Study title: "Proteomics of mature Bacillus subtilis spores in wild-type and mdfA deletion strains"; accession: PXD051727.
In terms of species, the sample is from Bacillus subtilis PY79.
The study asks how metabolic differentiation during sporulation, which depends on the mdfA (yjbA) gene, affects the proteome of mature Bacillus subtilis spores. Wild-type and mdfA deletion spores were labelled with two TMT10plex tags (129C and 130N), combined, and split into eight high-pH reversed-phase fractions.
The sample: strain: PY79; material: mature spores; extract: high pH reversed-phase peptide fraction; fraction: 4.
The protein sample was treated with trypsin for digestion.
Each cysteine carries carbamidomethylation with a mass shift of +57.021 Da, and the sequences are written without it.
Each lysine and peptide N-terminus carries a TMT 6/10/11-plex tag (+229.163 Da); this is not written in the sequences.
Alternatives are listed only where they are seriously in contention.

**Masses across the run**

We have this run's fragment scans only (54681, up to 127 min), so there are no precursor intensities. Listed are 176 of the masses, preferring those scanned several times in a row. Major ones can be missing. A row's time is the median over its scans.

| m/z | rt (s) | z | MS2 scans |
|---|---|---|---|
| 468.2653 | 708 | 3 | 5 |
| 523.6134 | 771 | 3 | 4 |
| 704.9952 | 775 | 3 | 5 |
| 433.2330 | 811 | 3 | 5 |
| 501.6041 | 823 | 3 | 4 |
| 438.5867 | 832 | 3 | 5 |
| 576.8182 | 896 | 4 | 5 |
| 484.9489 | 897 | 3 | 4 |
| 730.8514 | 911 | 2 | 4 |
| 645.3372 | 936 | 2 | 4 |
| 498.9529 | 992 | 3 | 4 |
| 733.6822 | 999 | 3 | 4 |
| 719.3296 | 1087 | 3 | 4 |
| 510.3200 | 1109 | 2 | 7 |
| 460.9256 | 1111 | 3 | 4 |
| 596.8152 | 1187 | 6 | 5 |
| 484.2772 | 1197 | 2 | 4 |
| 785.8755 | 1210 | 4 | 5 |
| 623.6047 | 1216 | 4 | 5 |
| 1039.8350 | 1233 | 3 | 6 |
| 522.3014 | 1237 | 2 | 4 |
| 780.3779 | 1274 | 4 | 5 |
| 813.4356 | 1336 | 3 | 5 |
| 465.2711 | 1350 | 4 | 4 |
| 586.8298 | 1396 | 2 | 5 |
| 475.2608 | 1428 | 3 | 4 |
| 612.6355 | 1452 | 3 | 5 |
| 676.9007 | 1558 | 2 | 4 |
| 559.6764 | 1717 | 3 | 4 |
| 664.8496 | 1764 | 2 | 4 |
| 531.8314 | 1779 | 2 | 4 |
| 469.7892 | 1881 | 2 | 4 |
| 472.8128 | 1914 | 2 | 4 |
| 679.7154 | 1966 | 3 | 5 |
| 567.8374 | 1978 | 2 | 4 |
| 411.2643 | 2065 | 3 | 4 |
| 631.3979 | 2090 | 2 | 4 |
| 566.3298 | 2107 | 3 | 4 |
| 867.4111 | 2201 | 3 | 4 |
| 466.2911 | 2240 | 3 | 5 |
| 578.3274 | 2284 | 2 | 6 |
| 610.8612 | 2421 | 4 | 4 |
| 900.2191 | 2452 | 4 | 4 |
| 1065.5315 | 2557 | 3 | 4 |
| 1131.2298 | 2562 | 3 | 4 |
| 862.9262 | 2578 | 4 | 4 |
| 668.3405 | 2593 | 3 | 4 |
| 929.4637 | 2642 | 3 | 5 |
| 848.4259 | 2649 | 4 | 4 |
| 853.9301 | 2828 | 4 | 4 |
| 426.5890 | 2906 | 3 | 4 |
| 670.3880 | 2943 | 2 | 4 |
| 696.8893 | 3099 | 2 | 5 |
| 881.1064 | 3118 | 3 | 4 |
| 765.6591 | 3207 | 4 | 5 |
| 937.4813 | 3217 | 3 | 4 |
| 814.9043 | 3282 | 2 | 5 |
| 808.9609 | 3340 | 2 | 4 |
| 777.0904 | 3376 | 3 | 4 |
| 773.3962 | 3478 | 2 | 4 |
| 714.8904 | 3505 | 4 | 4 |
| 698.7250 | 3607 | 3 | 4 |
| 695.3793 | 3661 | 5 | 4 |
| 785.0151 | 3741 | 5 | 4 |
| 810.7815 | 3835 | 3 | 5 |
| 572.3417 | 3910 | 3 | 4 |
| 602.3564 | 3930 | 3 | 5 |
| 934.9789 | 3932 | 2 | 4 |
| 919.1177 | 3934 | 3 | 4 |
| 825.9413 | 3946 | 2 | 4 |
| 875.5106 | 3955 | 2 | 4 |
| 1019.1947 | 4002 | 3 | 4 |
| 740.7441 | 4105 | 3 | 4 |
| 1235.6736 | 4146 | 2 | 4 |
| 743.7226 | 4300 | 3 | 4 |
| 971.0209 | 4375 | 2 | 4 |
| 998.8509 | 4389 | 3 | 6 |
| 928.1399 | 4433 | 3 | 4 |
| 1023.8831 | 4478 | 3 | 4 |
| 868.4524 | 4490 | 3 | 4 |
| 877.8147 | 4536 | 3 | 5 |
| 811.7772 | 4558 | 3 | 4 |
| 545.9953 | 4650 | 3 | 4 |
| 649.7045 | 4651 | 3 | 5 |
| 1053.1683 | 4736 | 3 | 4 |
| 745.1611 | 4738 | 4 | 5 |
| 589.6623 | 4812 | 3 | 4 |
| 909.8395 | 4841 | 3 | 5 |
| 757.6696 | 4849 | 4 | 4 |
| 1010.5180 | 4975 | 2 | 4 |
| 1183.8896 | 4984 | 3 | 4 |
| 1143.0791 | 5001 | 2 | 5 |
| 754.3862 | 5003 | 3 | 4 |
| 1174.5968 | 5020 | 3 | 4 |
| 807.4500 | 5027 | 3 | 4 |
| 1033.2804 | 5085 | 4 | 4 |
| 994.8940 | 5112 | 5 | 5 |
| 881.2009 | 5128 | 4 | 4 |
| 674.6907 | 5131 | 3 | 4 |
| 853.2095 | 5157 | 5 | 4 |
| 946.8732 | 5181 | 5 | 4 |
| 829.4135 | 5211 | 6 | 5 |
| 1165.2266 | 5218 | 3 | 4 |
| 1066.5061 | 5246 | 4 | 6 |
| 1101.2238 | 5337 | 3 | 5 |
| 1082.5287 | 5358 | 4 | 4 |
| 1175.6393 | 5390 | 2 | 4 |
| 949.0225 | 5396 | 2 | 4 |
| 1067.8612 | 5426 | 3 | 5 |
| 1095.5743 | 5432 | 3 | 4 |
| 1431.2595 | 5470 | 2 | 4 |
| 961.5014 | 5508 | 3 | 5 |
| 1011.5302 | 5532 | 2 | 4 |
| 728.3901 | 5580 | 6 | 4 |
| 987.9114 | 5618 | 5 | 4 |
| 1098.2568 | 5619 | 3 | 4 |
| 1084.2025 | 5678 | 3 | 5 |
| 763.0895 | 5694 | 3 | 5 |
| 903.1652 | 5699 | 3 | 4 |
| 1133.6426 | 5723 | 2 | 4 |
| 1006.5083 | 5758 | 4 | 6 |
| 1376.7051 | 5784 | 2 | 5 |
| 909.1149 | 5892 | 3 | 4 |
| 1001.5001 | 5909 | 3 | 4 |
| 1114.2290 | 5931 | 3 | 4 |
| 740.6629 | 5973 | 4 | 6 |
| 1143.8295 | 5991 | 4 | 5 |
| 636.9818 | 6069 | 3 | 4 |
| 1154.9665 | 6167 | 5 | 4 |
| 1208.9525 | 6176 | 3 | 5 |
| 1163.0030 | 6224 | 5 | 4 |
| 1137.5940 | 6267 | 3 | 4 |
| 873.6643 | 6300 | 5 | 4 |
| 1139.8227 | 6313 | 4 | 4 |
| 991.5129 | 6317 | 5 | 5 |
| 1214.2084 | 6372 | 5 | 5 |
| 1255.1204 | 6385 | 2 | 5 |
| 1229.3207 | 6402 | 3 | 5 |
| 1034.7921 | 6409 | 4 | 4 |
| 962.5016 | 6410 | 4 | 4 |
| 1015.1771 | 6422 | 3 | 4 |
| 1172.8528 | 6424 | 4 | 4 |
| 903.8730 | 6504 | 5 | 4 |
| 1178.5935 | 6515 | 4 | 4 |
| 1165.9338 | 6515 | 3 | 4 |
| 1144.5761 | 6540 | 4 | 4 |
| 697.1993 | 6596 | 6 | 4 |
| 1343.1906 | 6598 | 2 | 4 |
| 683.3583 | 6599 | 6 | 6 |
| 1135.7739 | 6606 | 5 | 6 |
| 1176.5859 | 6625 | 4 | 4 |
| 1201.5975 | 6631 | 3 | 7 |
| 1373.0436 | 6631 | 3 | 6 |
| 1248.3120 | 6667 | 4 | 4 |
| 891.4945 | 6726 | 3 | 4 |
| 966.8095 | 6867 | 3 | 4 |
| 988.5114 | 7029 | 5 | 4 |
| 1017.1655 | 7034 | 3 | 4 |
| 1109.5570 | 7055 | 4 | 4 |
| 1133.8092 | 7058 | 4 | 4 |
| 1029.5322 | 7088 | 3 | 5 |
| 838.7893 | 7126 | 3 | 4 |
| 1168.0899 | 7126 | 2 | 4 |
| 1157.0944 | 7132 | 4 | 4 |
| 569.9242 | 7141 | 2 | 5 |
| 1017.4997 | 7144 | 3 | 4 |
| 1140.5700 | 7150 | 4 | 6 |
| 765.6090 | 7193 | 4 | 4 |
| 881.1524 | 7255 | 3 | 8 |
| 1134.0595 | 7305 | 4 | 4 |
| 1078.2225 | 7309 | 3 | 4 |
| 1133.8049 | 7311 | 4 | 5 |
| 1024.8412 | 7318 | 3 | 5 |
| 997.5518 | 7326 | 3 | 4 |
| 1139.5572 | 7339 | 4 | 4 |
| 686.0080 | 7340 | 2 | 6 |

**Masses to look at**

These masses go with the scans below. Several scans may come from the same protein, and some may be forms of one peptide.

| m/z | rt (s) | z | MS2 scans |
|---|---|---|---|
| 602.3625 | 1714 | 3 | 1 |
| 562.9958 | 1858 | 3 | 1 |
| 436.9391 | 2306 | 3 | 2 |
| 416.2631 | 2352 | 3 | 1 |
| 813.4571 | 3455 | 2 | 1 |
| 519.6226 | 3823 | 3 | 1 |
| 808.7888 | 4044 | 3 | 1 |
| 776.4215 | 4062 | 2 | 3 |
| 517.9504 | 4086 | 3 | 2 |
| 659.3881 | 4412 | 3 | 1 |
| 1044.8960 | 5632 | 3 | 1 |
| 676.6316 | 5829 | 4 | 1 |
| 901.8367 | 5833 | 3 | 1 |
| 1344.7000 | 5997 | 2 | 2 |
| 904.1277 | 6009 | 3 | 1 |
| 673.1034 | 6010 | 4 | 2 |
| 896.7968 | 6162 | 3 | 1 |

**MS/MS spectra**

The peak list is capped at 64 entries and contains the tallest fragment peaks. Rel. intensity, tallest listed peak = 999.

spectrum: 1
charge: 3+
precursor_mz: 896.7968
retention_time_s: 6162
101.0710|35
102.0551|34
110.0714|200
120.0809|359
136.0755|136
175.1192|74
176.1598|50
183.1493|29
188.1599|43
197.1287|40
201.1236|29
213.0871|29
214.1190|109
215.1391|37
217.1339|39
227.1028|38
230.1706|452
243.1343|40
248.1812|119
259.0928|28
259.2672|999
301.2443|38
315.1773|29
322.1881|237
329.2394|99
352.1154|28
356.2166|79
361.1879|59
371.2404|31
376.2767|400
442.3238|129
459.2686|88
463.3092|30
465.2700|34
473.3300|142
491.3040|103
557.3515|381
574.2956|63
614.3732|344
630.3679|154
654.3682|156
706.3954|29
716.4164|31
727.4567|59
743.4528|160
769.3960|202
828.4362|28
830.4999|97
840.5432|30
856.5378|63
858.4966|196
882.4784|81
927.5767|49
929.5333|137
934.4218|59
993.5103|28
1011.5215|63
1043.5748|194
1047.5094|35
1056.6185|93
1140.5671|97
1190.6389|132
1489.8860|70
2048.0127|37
Fragment ions:
376.28 → y1 +K
491.30 → y2 +D
654.37 → y3 +Y
769.40 → y4 +D
882.48 → y5 +I
1011.52 → y6 +E
1140.57 → y7 +E
329.24 → b1 +V
442.32 → b2 +I
557.35 → b3 +D
614.37 → b4 +G
858.50 → b6 +PF
929.53 → b7 +A
1043.57 → b8 +N
1190.64 → b9 +F
993.51 → y6-H2O
301.24 → a1
830.50 → a6
201.12 → int. SI
215.14 → int. IE-CO
243.13 → int. IE
259.09 → int. EE
102.06 → Imm-E
120.08 → Imm-F
136.08 → Imm-Y
230.17 → intact tag
Best candidate: VIDGPFANFTGSIEEIDYDK - 0.99
Source protein: Transcription termination/antitermination protein NusG (nusG, Q06795)

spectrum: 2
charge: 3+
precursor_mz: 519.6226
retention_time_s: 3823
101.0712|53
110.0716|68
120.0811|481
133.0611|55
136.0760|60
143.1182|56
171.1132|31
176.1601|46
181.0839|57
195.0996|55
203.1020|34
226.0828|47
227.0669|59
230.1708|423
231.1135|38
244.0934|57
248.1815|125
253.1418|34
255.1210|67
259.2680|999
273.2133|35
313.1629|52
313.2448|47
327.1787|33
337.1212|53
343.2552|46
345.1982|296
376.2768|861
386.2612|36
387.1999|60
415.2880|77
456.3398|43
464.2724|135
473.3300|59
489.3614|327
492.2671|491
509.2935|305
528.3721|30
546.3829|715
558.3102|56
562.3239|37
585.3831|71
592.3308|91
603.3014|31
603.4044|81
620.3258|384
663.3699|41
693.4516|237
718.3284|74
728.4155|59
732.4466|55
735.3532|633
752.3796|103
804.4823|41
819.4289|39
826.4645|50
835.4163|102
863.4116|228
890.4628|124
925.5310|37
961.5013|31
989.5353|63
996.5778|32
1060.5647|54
Fragment ions: none
Best candidate: unassigned

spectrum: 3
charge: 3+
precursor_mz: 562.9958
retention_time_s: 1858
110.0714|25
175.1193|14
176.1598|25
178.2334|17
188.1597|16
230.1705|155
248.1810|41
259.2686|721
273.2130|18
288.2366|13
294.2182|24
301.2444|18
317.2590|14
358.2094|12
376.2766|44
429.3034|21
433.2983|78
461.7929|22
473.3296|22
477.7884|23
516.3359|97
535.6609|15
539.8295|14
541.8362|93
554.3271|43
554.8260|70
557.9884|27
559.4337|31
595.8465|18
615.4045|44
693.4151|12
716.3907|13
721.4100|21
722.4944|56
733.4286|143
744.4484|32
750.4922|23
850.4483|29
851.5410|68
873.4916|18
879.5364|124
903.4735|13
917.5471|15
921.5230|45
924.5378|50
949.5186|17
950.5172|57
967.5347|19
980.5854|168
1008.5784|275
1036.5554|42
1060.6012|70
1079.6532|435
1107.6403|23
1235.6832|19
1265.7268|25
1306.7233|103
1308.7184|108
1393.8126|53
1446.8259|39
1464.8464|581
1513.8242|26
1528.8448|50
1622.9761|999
Fragment ions:
376.28 → y1 +K
433.30 → y2 +G
294.22 → b1 2+ +K
750.49 → b2 +Y
879.54 → b3 +E
1008.58 → b4 +E
1107.64 → b5 +V
554.33 → b5 2+
516.34 → y3-CH4SO
615.40 → y4-CH4SO
744.45 → y5-CH4SO
873.49 → y6-CH4SO
1036.56 → y7-CH4SO
559.43 → a1
722.49 → a2
851.54 → a3
980.59 → a4
1079.65 → a5
230.17 → intact tag
Best candidate: KYEEVM(ox)GK - 0.90
Source protein: tRNA (guanine-N(7)-)-methyltransferase (trmB, O34522)

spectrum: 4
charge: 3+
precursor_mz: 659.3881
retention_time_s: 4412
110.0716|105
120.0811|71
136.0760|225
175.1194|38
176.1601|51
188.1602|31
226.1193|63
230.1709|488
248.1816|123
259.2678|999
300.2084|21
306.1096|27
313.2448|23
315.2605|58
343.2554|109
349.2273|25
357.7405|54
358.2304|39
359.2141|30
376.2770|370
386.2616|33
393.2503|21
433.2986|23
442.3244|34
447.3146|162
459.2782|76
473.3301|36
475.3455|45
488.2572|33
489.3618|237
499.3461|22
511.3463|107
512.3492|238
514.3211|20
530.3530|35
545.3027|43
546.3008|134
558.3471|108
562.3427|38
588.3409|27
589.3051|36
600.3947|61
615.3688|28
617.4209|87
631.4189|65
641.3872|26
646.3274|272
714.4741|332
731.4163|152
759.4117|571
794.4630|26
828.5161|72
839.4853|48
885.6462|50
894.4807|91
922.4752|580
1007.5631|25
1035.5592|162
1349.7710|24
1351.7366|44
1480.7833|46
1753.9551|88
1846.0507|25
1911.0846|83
Fragment ions:
376.28 → y1 +K
489.36 → y2 +L
617.42 → y3 +Q
714.47 → y4 +P
357.74 → y4 2+
828.52 → y5 +N
359.21 → b1 +E
488.26 → b2 +E
589.31 → b3 +T
646.33 → b4 +G
759.41 → b5 +I
922.48 → b6 +Y
1035.56 → b7 +I
600.39 → y3-NH3
349.23 → y4-NH3 2+
731.42 → a5
894.48 → a6
1007.56 → a7
226.12 → int. PQ
136.08 → Imm-Y
230.17 → intact tag
Best candidate: EETGIYIINPQLK - 0.99
Source protein: Uncharacterized Nudix hydrolase YvcI (yvcI, O06972)

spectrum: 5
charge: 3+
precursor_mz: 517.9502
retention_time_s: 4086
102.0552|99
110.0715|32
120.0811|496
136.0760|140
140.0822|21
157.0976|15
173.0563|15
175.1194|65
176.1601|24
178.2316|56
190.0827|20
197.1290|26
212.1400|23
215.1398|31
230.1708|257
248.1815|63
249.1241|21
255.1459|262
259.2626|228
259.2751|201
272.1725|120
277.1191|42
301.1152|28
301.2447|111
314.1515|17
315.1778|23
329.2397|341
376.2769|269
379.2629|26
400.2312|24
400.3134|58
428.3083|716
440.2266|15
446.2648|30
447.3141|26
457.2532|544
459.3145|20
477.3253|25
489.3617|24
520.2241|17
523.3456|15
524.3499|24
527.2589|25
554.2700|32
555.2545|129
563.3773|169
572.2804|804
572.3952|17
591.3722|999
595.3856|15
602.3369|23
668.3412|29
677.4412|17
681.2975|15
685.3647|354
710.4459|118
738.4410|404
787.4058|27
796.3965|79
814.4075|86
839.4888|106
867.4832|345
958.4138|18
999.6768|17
Fragment ions:
175.12 → y1 +R
272.17 → y2 +P
400.23 → y3 +Q
457.25 → y4 +G
572.28 → y5 +N(deam)
685.36 → y6 +L
814.41 → y7 +E
329.24 → b1 +V
428.31 → b2 +V
591.37 → b3 +Y
738.44 → b4 +F
867.48 → b5 +E
255.15 → y2-NH3
440.23 → y4-NH3
555.25 → y5-NH3
668.34 → y6-NH3
796.40 → y7-H2O
301.24 → a1
400.31 → a2
563.38 → a3
710.45 → a4
839.49 → a5
173.06 → int. N(deam)G
249.12 → int. FE-CO
277.12 → int. FE
301.12 → int. N(deam)GQ
102.06 → Imm-E
120.08 → Imm-F
136.08 → Imm-Y
230.17 → intact tag
Best candidate: VVYFELN(deam)GQPR - 0.99
Source protein: Pyruvate carboxylase (pyc, Q9KWU4)

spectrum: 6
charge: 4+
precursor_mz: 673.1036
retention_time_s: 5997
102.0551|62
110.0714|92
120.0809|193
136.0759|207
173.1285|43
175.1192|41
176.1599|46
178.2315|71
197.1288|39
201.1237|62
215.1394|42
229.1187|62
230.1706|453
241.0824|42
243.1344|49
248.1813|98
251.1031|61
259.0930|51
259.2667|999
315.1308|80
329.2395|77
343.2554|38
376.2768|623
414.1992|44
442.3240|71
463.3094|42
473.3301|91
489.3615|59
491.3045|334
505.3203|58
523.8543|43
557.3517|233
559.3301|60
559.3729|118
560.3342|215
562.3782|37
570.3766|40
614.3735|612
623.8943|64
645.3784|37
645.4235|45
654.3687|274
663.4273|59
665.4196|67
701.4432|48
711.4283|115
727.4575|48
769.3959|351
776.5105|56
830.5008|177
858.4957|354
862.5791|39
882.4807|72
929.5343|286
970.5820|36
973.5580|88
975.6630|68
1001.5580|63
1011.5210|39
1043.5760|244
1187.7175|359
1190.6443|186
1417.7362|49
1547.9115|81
Fragment ions:
376.28 → y1 +K
491.30 → y2 +D
654.37 → y3 +Y
769.40 → y4 +D
882.48 → y5 +I
1011.52 → y6 +E
329.24 → b1 +V
442.32 → b2 +I
557.35 → b3 +D
614.37 → b4 +G
711.43 → b5 +P
858.50 → b6 +F
929.53 → b7 +A
1043.58 → b8 +N
1190.64 → b9 +F
1417.74 → b12-H2O
830.50 → a6
173.13 → int. SI-CO
201.12 → int. SI
215.14 → int. IE-CO
229.12 → int. ID
241.08 → int. EE-H2O
243.13 → int. IE
259.09 → int. EE
102.06 → Imm-E
120.08 → Imm-F
136.08 → Imm-Y
230.17 → intact tag
Best candidate: VIDGPFANFTGSIEEIDYDK with an M+1 precursor - 0.99
Source protein: Transcription termination/antitermination protein NusG (nusG, Q06795)

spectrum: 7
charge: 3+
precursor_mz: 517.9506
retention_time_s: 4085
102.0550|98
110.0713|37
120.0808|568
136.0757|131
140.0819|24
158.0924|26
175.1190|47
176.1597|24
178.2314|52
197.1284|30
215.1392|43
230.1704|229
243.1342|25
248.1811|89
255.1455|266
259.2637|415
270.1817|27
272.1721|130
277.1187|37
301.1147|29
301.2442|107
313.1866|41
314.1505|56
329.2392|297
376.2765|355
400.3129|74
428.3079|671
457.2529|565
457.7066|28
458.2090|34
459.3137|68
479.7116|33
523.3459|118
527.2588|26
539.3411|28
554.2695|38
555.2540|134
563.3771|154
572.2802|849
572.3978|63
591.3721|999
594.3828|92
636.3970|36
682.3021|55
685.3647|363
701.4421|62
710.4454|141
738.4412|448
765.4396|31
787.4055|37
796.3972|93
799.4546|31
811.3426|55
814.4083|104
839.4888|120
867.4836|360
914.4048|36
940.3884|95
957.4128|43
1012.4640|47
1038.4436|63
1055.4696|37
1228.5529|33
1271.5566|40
Same precursor as scan 5 and at about the same time. Recurring here: scan 5's b4, b5, y1, y2, y4, y5, y6 and y7.
Fragment ions:
175.12 → y1 +R
272.17 → y2 +P
457.25 → y4 +GQ
572.28 → y5 +N(deam)
685.36 → y6 +L
814.41 → y7 +E
329.24 → b1 +V
428.31 → b2 +V
591.37 → b3 +Y
738.44 → b4 +F
867.48 → b5 +E
158.09 → y1-NH3
255.15 → y2-NH3
555.25 → y5-NH3
796.40 → y7-H2O
301.24 → a1
400.31 → a2
563.38 → a3
710.45 → a4
839.49 → a5
215.14 → int. EL-CO
243.13 → int. EL
277.12 → int. FE
301.11 → int. N(deam)GQ
102.06 → Imm-E
120.08 → Imm-F
136.08 → Imm-Y
230.17 → intact tag
Best candidate: VVYFELN(deam)GQPR - 0.99
Source protein: Pyruvate carboxylase (pyc, Q9KWU4)

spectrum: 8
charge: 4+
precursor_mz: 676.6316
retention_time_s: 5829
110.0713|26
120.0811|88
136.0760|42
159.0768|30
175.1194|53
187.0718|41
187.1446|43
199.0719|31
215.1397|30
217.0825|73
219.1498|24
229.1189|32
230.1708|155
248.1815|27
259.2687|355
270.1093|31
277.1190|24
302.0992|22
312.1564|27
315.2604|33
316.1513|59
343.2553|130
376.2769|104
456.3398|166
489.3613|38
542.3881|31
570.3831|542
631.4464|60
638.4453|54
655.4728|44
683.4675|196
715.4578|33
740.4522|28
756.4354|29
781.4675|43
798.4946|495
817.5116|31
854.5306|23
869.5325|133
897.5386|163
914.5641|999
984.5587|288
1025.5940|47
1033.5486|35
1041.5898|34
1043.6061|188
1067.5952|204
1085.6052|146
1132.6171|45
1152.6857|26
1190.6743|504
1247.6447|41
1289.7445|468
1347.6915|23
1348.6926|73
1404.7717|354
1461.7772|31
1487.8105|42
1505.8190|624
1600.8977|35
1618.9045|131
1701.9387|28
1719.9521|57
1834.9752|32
Fragment ions:
175.12 → y1 +R
631.45 → y3 +VK
817.51 → y5 +GE
914.56 → y6 +P
1043.61 → y7 +E
1190.67 → y8 +F
1289.74 → y9 +V
1404.77 → y10 +D
1505.82 → y11 +T
1618.90 → y12 +L
1719.95 → y13 +T
1834.98 → y14 +D
343.26 → b1 +L
456.34 → b2 +L
570.38 → b3 +N
683.47 → b4 +I
798.49 → b5 +D
869.53 → b6 +A
984.56 → b7 +D
1085.61 → b8 +T
897.54 → y6-NH3
1025.59 → y7-H2O
1487.81 → y11-H2O
1600.90 → y12-H2O
1701.94 → y13-H2O
781.47 → b5-NH3
1067.60 → b8-H2O
315.26 → a1
542.39 → a3
655.47 → a4
159.08 → int. DA-CO
187.07 → int. DA
187.14 → int. TL-CO
199.07 → int. DT-H2O
215.14 → int. TL
217.08 → int. DT
229.12 → int. ID
277.12 → int. FE
302.10 → int. DAD
316.15 → int. TDV
740.45 → int. PGEVK
120.08 → Imm-F
230.17 → intact tag
Best candidate: LLNIDADTLTDVFEPGEVKR - 0.99
Source protein: tRNA (guanine-N(7)-)-methyltransferase (trmB, O34522)

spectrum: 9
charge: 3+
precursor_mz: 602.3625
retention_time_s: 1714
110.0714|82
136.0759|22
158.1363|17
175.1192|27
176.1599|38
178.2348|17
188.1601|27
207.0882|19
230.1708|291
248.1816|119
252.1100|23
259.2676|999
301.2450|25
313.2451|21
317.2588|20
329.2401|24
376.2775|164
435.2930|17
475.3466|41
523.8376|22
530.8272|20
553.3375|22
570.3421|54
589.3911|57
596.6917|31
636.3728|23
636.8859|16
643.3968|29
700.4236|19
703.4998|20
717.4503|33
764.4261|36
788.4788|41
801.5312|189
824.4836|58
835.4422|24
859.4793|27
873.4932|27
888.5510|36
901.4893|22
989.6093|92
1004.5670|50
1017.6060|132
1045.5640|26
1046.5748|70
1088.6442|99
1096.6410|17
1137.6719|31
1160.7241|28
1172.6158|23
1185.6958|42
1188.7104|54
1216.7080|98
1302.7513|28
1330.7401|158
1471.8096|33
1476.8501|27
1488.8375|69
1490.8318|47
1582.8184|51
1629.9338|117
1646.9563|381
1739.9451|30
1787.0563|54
Fragment ions:
376.28 → y1 +K
475.35 → y2 +V
589.39 → y3 +N
717.45 → y4 +Q
788.48 → y5 +A
1004.57 → y7 +SE
1476.85 → y9 +KD
329.24 → b1 +V
801.53 → b3 +KD
888.55 → b4 +S
1017.61 → b5 +E
1088.64 → b6 +A
1216.71 → b7 +Q
1330.74 → b8 +N
700.42 → y4-NH3
301.25 → a1
989.61 → a5
1188.71 → a7
1302.75 → a8
596.69 → prec-NH3 3+
230.17 → intact tag
Best candidate: VKDSEAQNVK - 0.99
Source protein: tRNA (guanine-N(7)-)-methyltransferase (trmB, O34522)

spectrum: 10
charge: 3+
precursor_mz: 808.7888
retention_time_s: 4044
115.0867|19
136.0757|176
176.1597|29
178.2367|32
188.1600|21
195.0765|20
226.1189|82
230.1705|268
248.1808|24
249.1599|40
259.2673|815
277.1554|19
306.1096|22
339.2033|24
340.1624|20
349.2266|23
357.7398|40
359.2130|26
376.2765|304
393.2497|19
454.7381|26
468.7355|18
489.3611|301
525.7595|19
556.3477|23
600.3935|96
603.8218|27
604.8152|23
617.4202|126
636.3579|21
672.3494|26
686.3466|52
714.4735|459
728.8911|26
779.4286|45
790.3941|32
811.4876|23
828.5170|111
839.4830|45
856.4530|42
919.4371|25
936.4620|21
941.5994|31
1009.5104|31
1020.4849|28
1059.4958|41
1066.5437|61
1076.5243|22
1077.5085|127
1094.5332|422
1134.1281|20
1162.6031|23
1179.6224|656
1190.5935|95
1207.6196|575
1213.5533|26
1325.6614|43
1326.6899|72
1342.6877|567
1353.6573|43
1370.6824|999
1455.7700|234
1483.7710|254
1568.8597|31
Compared with scan 4, the neutral mass is about 448.20 Da heavier. Shared peaks include scan 4's b1, y1, y2, y3, y4, y4 2+ and y5. Shifted by that mass: that scan's b2 to 936.46 (b5 here), b4 to 1094.53 (b7 here), b5 to 1207.62 (b8 here), b6 to 1370.68 (b9 here), b7 to 1483.77 (b10 here).
Fragment ions:
376.28 → y1 +K
489.36 → y2 +L
617.42 → y3 +Q
714.47 → y4 +P
357.74 → y4 2+
828.52 → y5 +N
941.60 → y6 +I
359.21 → b1 +E
936.46 → b5
468.74 → b5 2+
1094.53 → b7 +TG
1207.62 → b8 +I
1370.68 → b9 +Y
1483.77 → b10 +I
600.39 → y3-NH3
349.23 → y4-NH3 2+
811.49 → y5-NH3
790.39 → b4-NH3
919.44 → b5-NH3
1020.48 → b6-NH3
1076.52 → b7-H2O
1077.51 → b7-NH3
1190.59 → b8-NH3
1353.66 → b9-NH3
1066.54 → a7
1179.62 → a8
1342.69 → a9
1455.77 → a10
226.12 → int. PQ
249.16 → int. IY-CO
277.16 → int. IY
339.20 → int. PQL
340.16 → int. NPQ
136.08 → Imm-Y
230.17 → intact tag
Best candidate: EYREETGIYIINPQLK - 0.99
Source protein: Uncharacterized Nudix hydrolase YvcI (yvcI, O06972)

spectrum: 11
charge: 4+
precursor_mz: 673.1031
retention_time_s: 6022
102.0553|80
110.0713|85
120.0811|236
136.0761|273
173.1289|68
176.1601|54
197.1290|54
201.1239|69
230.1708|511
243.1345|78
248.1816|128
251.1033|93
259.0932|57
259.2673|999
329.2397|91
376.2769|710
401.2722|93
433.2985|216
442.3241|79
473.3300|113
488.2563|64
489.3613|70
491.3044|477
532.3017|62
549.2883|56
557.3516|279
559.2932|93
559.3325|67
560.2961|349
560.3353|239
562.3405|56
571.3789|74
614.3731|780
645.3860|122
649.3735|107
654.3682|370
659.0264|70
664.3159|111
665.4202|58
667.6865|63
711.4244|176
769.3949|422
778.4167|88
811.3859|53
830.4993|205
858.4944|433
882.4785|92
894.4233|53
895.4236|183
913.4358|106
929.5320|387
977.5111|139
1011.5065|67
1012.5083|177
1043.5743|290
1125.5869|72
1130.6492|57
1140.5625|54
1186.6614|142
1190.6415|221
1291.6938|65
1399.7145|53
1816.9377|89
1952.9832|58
Fragment ions:
376.28 → y1 +K
491.30 → y2 +D
654.37 → y3 +Y
769.39 → y4 +D
882.48 → y5 +I
1140.56 → y7 +EE
329.24 → b1 +V
442.32 → b2 +I
557.35 → b3 +D
614.37 → b4 +G
711.42 → b5 +P
858.49 → b6 +F
929.53 → b7 +A
1043.57 → b8 +N
1190.64 → b9 +F
1291.69 → b10 +T
830.50 → a6
173.13 → int. SI-CO
201.12 → int. SI
243.13 → int. IE
259.09 → int. EE
102.06 → Imm-E
120.08 → Imm-F
136.08 → Imm-Y
230.17 → intact tag
Best candidate: VIDGPFANFTGSIEEIDYDK with an M+1 precursor - 0.99
Source protein: Transcription termination/antitermination protein NusG (nusG, Q06795)

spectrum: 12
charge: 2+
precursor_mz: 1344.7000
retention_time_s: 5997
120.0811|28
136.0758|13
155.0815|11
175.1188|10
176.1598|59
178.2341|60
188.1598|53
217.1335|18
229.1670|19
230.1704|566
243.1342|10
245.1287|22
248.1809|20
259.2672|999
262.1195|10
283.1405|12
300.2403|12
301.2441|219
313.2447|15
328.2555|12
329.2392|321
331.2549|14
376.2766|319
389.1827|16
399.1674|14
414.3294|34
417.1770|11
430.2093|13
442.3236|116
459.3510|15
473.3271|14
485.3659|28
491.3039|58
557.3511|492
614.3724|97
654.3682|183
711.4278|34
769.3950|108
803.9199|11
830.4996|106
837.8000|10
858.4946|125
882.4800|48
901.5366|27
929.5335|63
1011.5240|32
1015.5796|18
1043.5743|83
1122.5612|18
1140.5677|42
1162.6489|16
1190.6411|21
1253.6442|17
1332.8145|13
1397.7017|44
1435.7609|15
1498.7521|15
Same neutral mass as scan 1, in a different charge state, but 3 min earlier. The peaks in common include scan 1's b9, y1, y2, y3, y4, y5, y6 and y7.
Fragment ions:
376.28 → y1 +K
491.30 → y2 +D
654.37 → y3 +Y
769.40 → y4 +D
882.48 → y5 +I
1011.52 → y6 +E
1140.57 → y7 +E
1253.64 → y8 +I
1397.70 → y10 +GS
1498.75 → y11 +T
329.24 → b1 +V
442.32 → b2 +I
557.35 → b3 +D
614.37 → b4 +G
711.43 → b5 +P
858.49 → b6 +F
929.53 → b7 +A
1043.57 → b8 +N
1190.64 → b9 +F
1122.56 → y7-H2O
301.24 → a1
414.33 → a2
830.50 → a6
901.54 → a7
1015.58 → a8
1162.65 → a9
155.08 → int. GP
217.13 → int. PF-CO
243.13 → int. IE
245.13 → int. PF
262.12 → int. NF
417.18 → int. DGPF
430.21 → int. PFAN
120.08 → Imm-F
136.08 → Imm-Y
230.17 → intact tag
Best candidate: VIDGPFANFTGSIEEIDYDK - 0.99
Source protein: Transcription termination/antitermination protein NusG (nusG, Q06795)

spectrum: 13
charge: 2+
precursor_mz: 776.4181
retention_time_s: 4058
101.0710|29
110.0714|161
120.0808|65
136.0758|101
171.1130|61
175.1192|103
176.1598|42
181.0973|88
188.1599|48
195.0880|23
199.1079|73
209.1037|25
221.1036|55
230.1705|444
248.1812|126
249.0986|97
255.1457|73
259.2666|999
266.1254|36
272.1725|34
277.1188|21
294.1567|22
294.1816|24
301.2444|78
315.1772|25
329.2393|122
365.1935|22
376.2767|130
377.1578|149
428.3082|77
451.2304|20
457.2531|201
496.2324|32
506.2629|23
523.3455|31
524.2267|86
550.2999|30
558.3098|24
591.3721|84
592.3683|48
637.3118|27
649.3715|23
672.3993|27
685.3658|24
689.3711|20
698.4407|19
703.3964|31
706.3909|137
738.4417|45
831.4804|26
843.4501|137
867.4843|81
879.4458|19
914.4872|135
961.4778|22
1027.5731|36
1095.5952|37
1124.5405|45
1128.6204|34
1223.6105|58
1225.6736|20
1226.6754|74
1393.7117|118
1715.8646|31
The same neutral mass as scan 5, in a different charge state and at about the same time. The peaks in common include scan 5's b2, b3, b4, b5, y1, y2, y4 and y6.
Fragment ions:
175.12 → y1 +R
272.17 → y2 +P
457.25 → y4 +GQ
685.37 → y6 +LN(deam)
961.48 → y8 +FE
1124.54 → y9 +Y
1223.61 → y10 +V
329.24 → b1 +V
428.31 → b2 +V
591.37 → b3 +Y
738.44 → b4 +F
867.48 → b5 +E
1095.60 → b7 +LN(deam)
255.15 → y2-NH3
301.24 → a1
101.07 → Imm-Q
120.08 → Imm-F
136.08 → Imm-Y
230.17 → intact tag
Best candidate: VVYFELN(deam)GQPR - 0.98
Source protein: Pyruvate carboxylase (pyc, Q9KWU4)

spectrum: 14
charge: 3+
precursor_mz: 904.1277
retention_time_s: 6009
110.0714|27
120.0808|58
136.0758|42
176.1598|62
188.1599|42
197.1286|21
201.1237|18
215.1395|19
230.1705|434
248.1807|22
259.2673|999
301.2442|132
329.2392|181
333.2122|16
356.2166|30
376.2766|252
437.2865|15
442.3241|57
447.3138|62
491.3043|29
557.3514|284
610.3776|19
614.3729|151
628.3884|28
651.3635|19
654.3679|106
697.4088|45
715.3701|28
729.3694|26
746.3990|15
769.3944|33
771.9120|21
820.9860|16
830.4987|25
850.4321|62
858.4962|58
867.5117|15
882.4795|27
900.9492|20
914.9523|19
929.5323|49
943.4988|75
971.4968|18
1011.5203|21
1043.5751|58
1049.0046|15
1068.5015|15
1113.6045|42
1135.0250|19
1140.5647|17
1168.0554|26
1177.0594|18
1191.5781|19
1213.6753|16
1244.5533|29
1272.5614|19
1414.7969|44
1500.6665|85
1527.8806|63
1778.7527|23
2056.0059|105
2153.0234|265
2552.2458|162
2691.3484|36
Relative to scan 12, the neutral mass is about 21.98 Da heavier. Recurring here: that scan's b7, b8, y1, y2, y3, y4, y5 and y6.
Fragment ions:
376.28 → y1 +K
491.30 → y2 +D
654.37 → y3 +Y
769.39 → y4 +D
882.48 → y5 +I
1011.52 → y6 +E
1049.00 → y16 2+
1135.03 → y18 2+ +DG
1191.58 → y19 2+ +I
329.24 → b1 +V
442.32 → b2 +I
557.35 → b3 +D
614.37 → b4 +G
858.50 → b6 +PF
929.53 → b7 +A
1043.58 → b8 +N
301.24 → a1
830.50 → a6
120.08 → Imm-F
136.08 → Imm-Y
230.17 → intact tag
Best candidate: VIDGPFANFTGSIEEIDYDK + a sodium ion in place of a proton (+21.982 Da) (site open) - 0.90
Source protein: Transcription termination/antitermination protein NusG (nusG, Q06795)

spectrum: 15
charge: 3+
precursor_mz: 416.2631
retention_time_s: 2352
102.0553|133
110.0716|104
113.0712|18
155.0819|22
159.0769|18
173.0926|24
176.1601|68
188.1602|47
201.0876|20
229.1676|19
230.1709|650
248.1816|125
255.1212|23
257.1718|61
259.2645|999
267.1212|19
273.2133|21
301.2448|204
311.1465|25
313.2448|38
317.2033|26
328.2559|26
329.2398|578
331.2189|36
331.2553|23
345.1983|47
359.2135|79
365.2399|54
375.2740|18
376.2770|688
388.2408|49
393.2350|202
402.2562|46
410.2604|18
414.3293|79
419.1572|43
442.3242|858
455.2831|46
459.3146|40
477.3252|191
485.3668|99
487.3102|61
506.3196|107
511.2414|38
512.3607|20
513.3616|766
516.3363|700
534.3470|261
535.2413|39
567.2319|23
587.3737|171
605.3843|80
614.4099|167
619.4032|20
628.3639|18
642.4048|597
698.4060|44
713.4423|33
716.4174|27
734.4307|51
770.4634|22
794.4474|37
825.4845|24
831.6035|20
Fragment ions:
376.28 → y1 +K
477.33 → y2 +T
534.35 → y3 +G
605.38 → y4 +A
734.43 → y5 +E
329.24 → b1 +V
442.32 → b2 +L
513.36 → b3 +A
642.40 → b4 +E
713.44 → b5 +A
770.46 → b6 +G
459.31 → y2-H2O
516.34 → y3-H2O
587.37 → y4-H2O
716.42 → y5-H2O
301.24 → a1
414.33 → a2
485.37 → a3
614.41 → a4
410.26 → prec-H2O 3+
159.08 → int. GT
173.09 → int. AE-CO
201.09 → int. AE
102.06 → Imm-E
230.17 → intact tag
Best candidate: VLAEAGTK - 0.99
Source protein: Pyruvate carboxylase (pyc, Q9KWU4)

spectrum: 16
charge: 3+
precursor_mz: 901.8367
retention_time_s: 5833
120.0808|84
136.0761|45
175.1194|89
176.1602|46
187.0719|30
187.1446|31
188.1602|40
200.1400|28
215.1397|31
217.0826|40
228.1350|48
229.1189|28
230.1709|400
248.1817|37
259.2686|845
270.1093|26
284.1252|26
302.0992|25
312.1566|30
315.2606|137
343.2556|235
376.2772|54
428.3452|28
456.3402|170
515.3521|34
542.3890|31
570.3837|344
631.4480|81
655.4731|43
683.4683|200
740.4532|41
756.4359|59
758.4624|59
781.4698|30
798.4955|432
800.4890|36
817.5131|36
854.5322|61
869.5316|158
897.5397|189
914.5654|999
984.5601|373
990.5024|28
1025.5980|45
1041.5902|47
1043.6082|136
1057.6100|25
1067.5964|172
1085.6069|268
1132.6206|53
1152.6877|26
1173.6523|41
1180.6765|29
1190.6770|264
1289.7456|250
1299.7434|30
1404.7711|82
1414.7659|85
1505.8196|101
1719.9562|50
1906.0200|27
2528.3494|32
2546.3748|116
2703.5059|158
Same neutral mass as scan 8, in a different charge state and at about the same time. Shared peaks include that scan's y5, y6, y7, y8, y9, y10, y11 and y13.
Fragment ions:
175.12 → y1 +R
631.45 → y3 +VK
817.51 → y5 +GE
914.57 → y6 +P
1043.61 → y7 +E
1190.68 → y8 +F
1289.75 → y9 +V
1404.77 → y10 +D
1505.82 → y11 +T
1719.96 → y13 +TL
1906.02 → y15 +AD
343.26 → b1 +L
456.34 → b2 +L
570.38 → b3 +N
683.47 → b4 +I
798.50 → b5 +D
869.53 → b6 +A
984.56 → b7 +D
1085.61 → b8 +T
1299.74 → b10 +LT
1414.77 → b11 +D
515.35 → y2-NH3
800.49 → y5-NH3
897.54 → y6-NH3
1025.60 → y7-H2O
1173.65 → y8-NH3
781.47 → b5-NH3
1067.60 → b8-H2O
1180.68 → b9-H2O
315.26 → a1
428.35 → a2
542.39 → a3
655.47 → a4
1057.61 → a8
2703.51 → prec
187.07 → int. DA
187.14 → int. TL-CO
200.14 → int. LN-CO
215.14 → int. TL
217.08 → int. DT
228.14 → int. LN
229.12 → int. ID
284.13 → int. EPG
302.10 → int. DAD
740.45 → int. PGEVK
120.08 → Imm-F
230.17 → intact tag
Best candidate: LLNIDADTLTDVFEPGEVKR - 0.99
Source protein: tRNA (guanine-N(7)-)-methyltransferase (trmB, O34522)

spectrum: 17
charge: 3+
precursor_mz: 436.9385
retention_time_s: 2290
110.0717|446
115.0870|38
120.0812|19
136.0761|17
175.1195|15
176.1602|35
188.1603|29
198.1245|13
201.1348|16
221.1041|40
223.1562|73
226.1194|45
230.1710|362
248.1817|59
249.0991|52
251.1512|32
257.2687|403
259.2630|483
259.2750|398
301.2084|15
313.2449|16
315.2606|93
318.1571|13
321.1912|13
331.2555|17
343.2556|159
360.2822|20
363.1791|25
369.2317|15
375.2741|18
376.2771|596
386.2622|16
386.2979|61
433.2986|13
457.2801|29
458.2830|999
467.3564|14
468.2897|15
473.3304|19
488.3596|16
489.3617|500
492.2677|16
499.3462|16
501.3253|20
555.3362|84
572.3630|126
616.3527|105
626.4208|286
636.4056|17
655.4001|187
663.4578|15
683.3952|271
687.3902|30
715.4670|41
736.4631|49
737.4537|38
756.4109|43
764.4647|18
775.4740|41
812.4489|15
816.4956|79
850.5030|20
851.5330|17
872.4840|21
Fragment ions:
376.28 → y1 +K
489.36 → y2 +I
626.42 → y3 +H
851.53 → y5 +PQ
343.26 → b1 +L
458.28 → b2 +D
555.34 → b3 +P
683.40 → b4 +Q
737.45 → y4-NH3
369.23 → y4-NH3 2+
315.26 → a1
655.40 → a4
198.12 → int. PQ-CO
223.16 → int. HI-CO
226.12 → int. PQ
251.15 → int. HI
363.18 → int. PQH
110.07 → Imm-H
230.17 → intact tag
Best candidate: LDPQHIK - 0.99
Source protein: Uncharacterized Nudix hydrolase YvcI (yvcI, O06972)

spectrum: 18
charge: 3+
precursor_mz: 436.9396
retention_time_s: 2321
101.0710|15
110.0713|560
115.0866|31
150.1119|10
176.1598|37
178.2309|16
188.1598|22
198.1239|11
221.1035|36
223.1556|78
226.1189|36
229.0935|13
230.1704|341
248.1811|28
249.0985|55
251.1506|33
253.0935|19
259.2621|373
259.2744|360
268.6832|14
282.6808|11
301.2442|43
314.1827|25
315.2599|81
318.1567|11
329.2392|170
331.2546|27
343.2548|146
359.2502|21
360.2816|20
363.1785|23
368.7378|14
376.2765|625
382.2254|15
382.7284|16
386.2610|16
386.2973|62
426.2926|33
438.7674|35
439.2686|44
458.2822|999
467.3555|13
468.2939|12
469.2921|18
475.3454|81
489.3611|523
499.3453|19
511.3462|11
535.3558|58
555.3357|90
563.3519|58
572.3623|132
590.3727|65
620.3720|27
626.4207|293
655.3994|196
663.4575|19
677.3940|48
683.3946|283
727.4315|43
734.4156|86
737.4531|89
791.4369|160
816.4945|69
Same precursor as scan 17. Shared peaks include that scan's b1, b2, b3, b4, y1, y2 and y3.
Fragment ions:
376.28 → y1 +K
489.36 → y2 +I
626.42 → y3 +H
343.25 → b1 +L
458.28 → b2 +D
555.34 → b3 +P
683.39 → b4 +Q
359.25 → y1-NH3
737.45 → y4-NH3
315.26 → a1
655.40 → a4
198.12 → int. PQ-CO
223.16 → int. HI-CO
226.12 → int. PQ
251.15 → int. HI
363.18 → int. PQH
101.07 → Imm-Q
110.07 → Imm-H
230.17 → intact tag
Best candidate: LDPQHIK - 0.99
Source protein: Uncharacterized Nudix hydrolase YvcI (yvcI, O06972)

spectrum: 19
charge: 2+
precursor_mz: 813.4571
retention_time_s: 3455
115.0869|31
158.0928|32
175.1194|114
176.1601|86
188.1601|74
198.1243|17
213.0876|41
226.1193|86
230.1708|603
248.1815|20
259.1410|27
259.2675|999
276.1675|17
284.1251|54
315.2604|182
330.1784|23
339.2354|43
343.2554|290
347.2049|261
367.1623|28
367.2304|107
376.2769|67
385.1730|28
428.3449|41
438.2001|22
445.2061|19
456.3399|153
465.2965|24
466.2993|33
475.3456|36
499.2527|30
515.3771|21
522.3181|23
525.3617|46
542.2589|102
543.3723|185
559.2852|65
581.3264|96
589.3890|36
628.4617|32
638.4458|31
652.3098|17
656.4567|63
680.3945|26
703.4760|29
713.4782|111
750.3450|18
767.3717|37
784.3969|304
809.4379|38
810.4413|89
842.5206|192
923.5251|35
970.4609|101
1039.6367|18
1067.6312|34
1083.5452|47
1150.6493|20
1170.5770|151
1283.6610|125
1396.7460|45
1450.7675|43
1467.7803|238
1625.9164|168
Fragment ions:
175.12 → y1 +R
276.17 → y2 +T
347.20 → y3 +A
559.29 → y5 +PD
784.40 → y7 +PQ
970.46 → y9 +GE
1083.55 → y10 +I
1170.58 → y11 +S
1283.66 → y12 +I
343.26 → b1 +L
456.34 → b2 +I
543.37 → b3 +S
656.46 → b4 +I
713.48 → b5 +G
842.52 → b6 +E
1067.63 → b8 +PQ
158.09 → y1-NH3
259.14 → y2-NH3
330.18 → y3-NH3
445.21 → y4-NH3
542.26 → y5-NH3
767.37 → y7-NH3
525.36 → b3-H2O
638.45 → b4-H2O
315.26 → a1
428.34 → a2
515.38 → a3
628.46 → a4
1039.64 → a8
1625.92 → prec
198.12 → int. PQ-CO
213.09 → int. PD
226.12 → int. PQ
284.13 → int. GEP
385.17 → int. PDAT
438.20 → int. PQPD
230.17 → intact tag
Best candidate: LISIGEPQPDATR - 0.99
Source protein: Pyruvate carboxylase (pyc, Q9KWU4)

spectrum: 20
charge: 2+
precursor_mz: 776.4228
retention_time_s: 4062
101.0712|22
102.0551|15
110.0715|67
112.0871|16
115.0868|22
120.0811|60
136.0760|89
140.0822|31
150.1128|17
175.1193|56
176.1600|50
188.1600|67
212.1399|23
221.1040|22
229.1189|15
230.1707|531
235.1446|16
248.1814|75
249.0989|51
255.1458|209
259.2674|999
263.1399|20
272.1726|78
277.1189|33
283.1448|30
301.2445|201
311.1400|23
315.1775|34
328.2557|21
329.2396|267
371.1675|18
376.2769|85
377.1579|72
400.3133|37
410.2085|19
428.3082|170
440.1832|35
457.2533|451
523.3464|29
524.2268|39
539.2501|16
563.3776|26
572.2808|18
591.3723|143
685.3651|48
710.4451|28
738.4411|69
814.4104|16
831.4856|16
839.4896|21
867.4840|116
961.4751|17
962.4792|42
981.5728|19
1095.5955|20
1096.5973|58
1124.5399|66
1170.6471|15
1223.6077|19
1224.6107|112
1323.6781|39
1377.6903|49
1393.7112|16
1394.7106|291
Same neutral mass as scan 7, at another charge and at about the same time. Recurring here: scan 7's b4, b5, y1, y2, y4, y5, y6 and y7.
Fragment ions:
175.12 → y1 +R
272.17 → y2 +P
457.25 → y4 +GQ
572.28 → y5 +N(deam)
685.37 → y6 +L
814.41 → y7 +E
961.48 → y8 +F
1124.54 → y9 +Y
1223.61 → y10 +V
329.24 → b1 +V
428.31 → b2 +V
591.37 → b3 +Y
738.44 → b4 +F
867.48 → b5 +E
1095.60 → b7 +LN(deam)
255.15 → y2-NH3
301.24 → a1
400.31 → a2
563.38 → a3
710.45 → a4
839.49 → a5
229.12 → int. LN(deam)
235.14 → int. VY-CO
263.14 → int. VY
277.12 → int. FE
283.14 → int. YF-CO
311.14 → int. YF
410.21 → int. VYF
440.18 → int. YFE
539.25 → int. VYFE
101.07 → Imm-Q
102.06 → Imm-E
112.09 → Imm-R-NH3
120.08 → Imm-F
136.08 → Imm-Y
230.17 → intact tag
Best candidate: VVYFELN(deam)GQPR - 0.99
Source protein: Pyruvate carboxylase (pyc, Q9KWU4)

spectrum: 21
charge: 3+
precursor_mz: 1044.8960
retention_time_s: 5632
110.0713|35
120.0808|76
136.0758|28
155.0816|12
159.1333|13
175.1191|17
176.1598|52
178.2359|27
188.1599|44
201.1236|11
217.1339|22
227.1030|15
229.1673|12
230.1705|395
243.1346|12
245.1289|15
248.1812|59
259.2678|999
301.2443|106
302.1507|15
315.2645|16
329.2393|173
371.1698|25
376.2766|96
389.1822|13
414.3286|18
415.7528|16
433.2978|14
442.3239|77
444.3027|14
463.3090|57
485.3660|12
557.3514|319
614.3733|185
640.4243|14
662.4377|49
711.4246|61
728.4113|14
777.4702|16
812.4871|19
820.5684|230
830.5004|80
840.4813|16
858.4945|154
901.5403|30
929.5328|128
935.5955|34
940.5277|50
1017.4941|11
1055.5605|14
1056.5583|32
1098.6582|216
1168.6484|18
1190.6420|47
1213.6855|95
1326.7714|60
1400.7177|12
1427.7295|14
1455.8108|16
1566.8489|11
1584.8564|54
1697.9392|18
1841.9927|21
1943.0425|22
Against scan 12, the neutral mass is about 444.28 Da heavier. The peaks in common include scan 12's b2, b3, b4, b5, b6, b7, b9 and y1. Shifted by that mass: that scan's y2 to 935.60 (y4 here), y3 to 1098.66 (y5 here), y4 to 1213.69 (y6 here), y5 to 1326.77 (y7 here), y6 to 1455.81 (y8 here).
Fragment ions:
376.28 → y1 +K
463.31 → y2 +S
820.57 → y3 +K
935.60 → y4 +D
1098.66 → y5 +Y
1213.69 → y6 +D
1326.77 → y7 +I
1455.81 → y8 +E
728.41 → y8 2+
1584.86 → y9 +E
1697.94 → y10 +I
1841.99 → y12 +GS
1943.04 → y13 +T
329.24 → b1 +V
442.32 → b2 +I
557.35 → b3 +D
614.37 → b4 +G
711.42 → b5 +P
858.49 → b6 +F
929.53 → b7 +A
1190.64 → b9 +NF
1566.85 → y9-H2O
840.48 → b6-H2O
301.24 → a1
414.33 → a2
830.50 → a6
901.54 → a7
155.08 → int. GP
201.12 → int. SI
217.13 → int. PF-CO
243.13 → int. IE
245.13 → int. PF
302.15 → int. GPF
120.08 → Imm-F
136.08 → Imm-Y
230.17 → intact tag
Best candidate: VIDGPFANFTGSIEEIDYDKSK - 0.99
Source protein: Transcription termination/antitermination protein NusG (nusG, Q06795)

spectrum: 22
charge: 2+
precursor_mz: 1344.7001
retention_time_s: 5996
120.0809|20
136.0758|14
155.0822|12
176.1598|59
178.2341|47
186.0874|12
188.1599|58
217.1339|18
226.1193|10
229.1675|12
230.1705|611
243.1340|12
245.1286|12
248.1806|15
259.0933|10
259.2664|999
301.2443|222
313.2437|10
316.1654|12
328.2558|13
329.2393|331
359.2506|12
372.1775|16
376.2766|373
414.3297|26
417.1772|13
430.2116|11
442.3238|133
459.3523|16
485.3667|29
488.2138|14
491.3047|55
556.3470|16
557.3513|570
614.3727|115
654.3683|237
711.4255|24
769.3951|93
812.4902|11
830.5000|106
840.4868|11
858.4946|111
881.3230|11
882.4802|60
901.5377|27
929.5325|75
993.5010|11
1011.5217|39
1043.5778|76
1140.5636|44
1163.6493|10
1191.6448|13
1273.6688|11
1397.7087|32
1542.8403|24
Same precursor as scan 12 and at about the same time. Shared peaks include that scan's y1, y2, y3, y4, y5, y6, y7 and y10.
Fragment ions:
376.28 → y1 +K
491.30 → y2 +D
654.37 → y3 +Y
769.40 → y4 +D
882.48 → y5 +I
1011.52 → y6 +E
1140.56 → y7 +E
1397.71 → y10 +GSI
329.24 → b1 +V
442.32 → b2 +I
557.35 → b3 +D
614.37 → b4 +G
711.43 → b5 +P
858.49 → b6 +F
929.53 → b7 +A
1043.58 → b8 +N
359.25 → y1-NH3
840.49 → b6-H2O
301.24 → a1
414.33 → a2
830.50 → a6
901.54 → a7
155.08 → int. GP
186.09 → int. AN
217.13 → int. PF-CO
243.13 → int. IE
245.13 → int. PF
259.09 → int. EE
316.17 → int. PFA
372.18 → int. IEE
417.18 → int. DGPF
430.21 → int. PFAN
120.08 → Imm-F
136.08 → Imm-Y
230.17 → intact tag
Best candidate: VIDGPFANFTGSIEEIDYDK - 0.99
Source protein: Transcription termination/antitermination protein NusG (nusG, Q06795)

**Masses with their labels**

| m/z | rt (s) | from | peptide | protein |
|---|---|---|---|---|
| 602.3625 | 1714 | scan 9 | VKDSEAQNVK | trmB |
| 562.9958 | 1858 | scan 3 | KYEEVM(ox)GK | trmB |
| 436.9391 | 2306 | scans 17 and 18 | LDPQHIK | yvcI |
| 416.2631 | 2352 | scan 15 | VLAEAGTK | pyc |
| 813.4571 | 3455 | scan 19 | LISIGEPQPDATR | pyc |
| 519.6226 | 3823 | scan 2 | unknown | - |
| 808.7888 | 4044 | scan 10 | EYREETGIYIINPQLK | yvcI |
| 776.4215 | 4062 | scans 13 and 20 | VVYFELN(deam)GQPR | pyc |
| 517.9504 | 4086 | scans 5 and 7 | VVYFELN(deam)GQPR | pyc |
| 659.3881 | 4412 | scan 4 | EETGIYIINPQLK | yvcI |
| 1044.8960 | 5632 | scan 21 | VIDGPFANFTGSIEEIDYDKSK | nusG |
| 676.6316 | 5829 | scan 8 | LLNIDADTLTDVFEPGEVKR | trmB |
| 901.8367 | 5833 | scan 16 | LLNIDADTLTDVFEPGEVKR | trmB |
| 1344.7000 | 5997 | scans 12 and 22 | VIDGPFANFTGSIEEIDYDK | nusG |
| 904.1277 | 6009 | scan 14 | VIDGPFANFTGSIEEIDYDK and a sodium ion in place of a proton (+21.982 Da), position not fixed by the fragments | nusG |
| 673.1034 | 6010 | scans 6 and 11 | VIDGPFANFTGSIEEIDYDK with an M+1 precursor | nusG |
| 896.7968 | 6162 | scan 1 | VIDGPFANFTGSIEEIDYDK | nusG |

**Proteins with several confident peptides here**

- Scans 1, 6, 11, 12, 14, 21 and 22: 2 peptides of Transcription termination/antitermination protein NusG (nusG, Q06795). These scans cover residues 132-153 of its 177 residues.
- Scans 3, 8, 9 and 16: 3 peptides of tRNA (guanine-N(7)-)-methyltransferase (trmB, O34522). These scans cover residues 82-111 and 138-145 of its 213 residues.
- Scans 4, 10, 17 and 18: 3 peptides of Uncharacterized Nudix hydrolase YvcI (yvcI, O06972). These scans cover residues 49-64 and 152-158 of its 158 residues.
- Scans 5, 7, 13, 15, 19 and 20: 3 peptides of Pyruvate carboxylase (pyc, Q9KWU4). These scans cover residues 1030-1053 and 1091-1098 of its 1148 residues.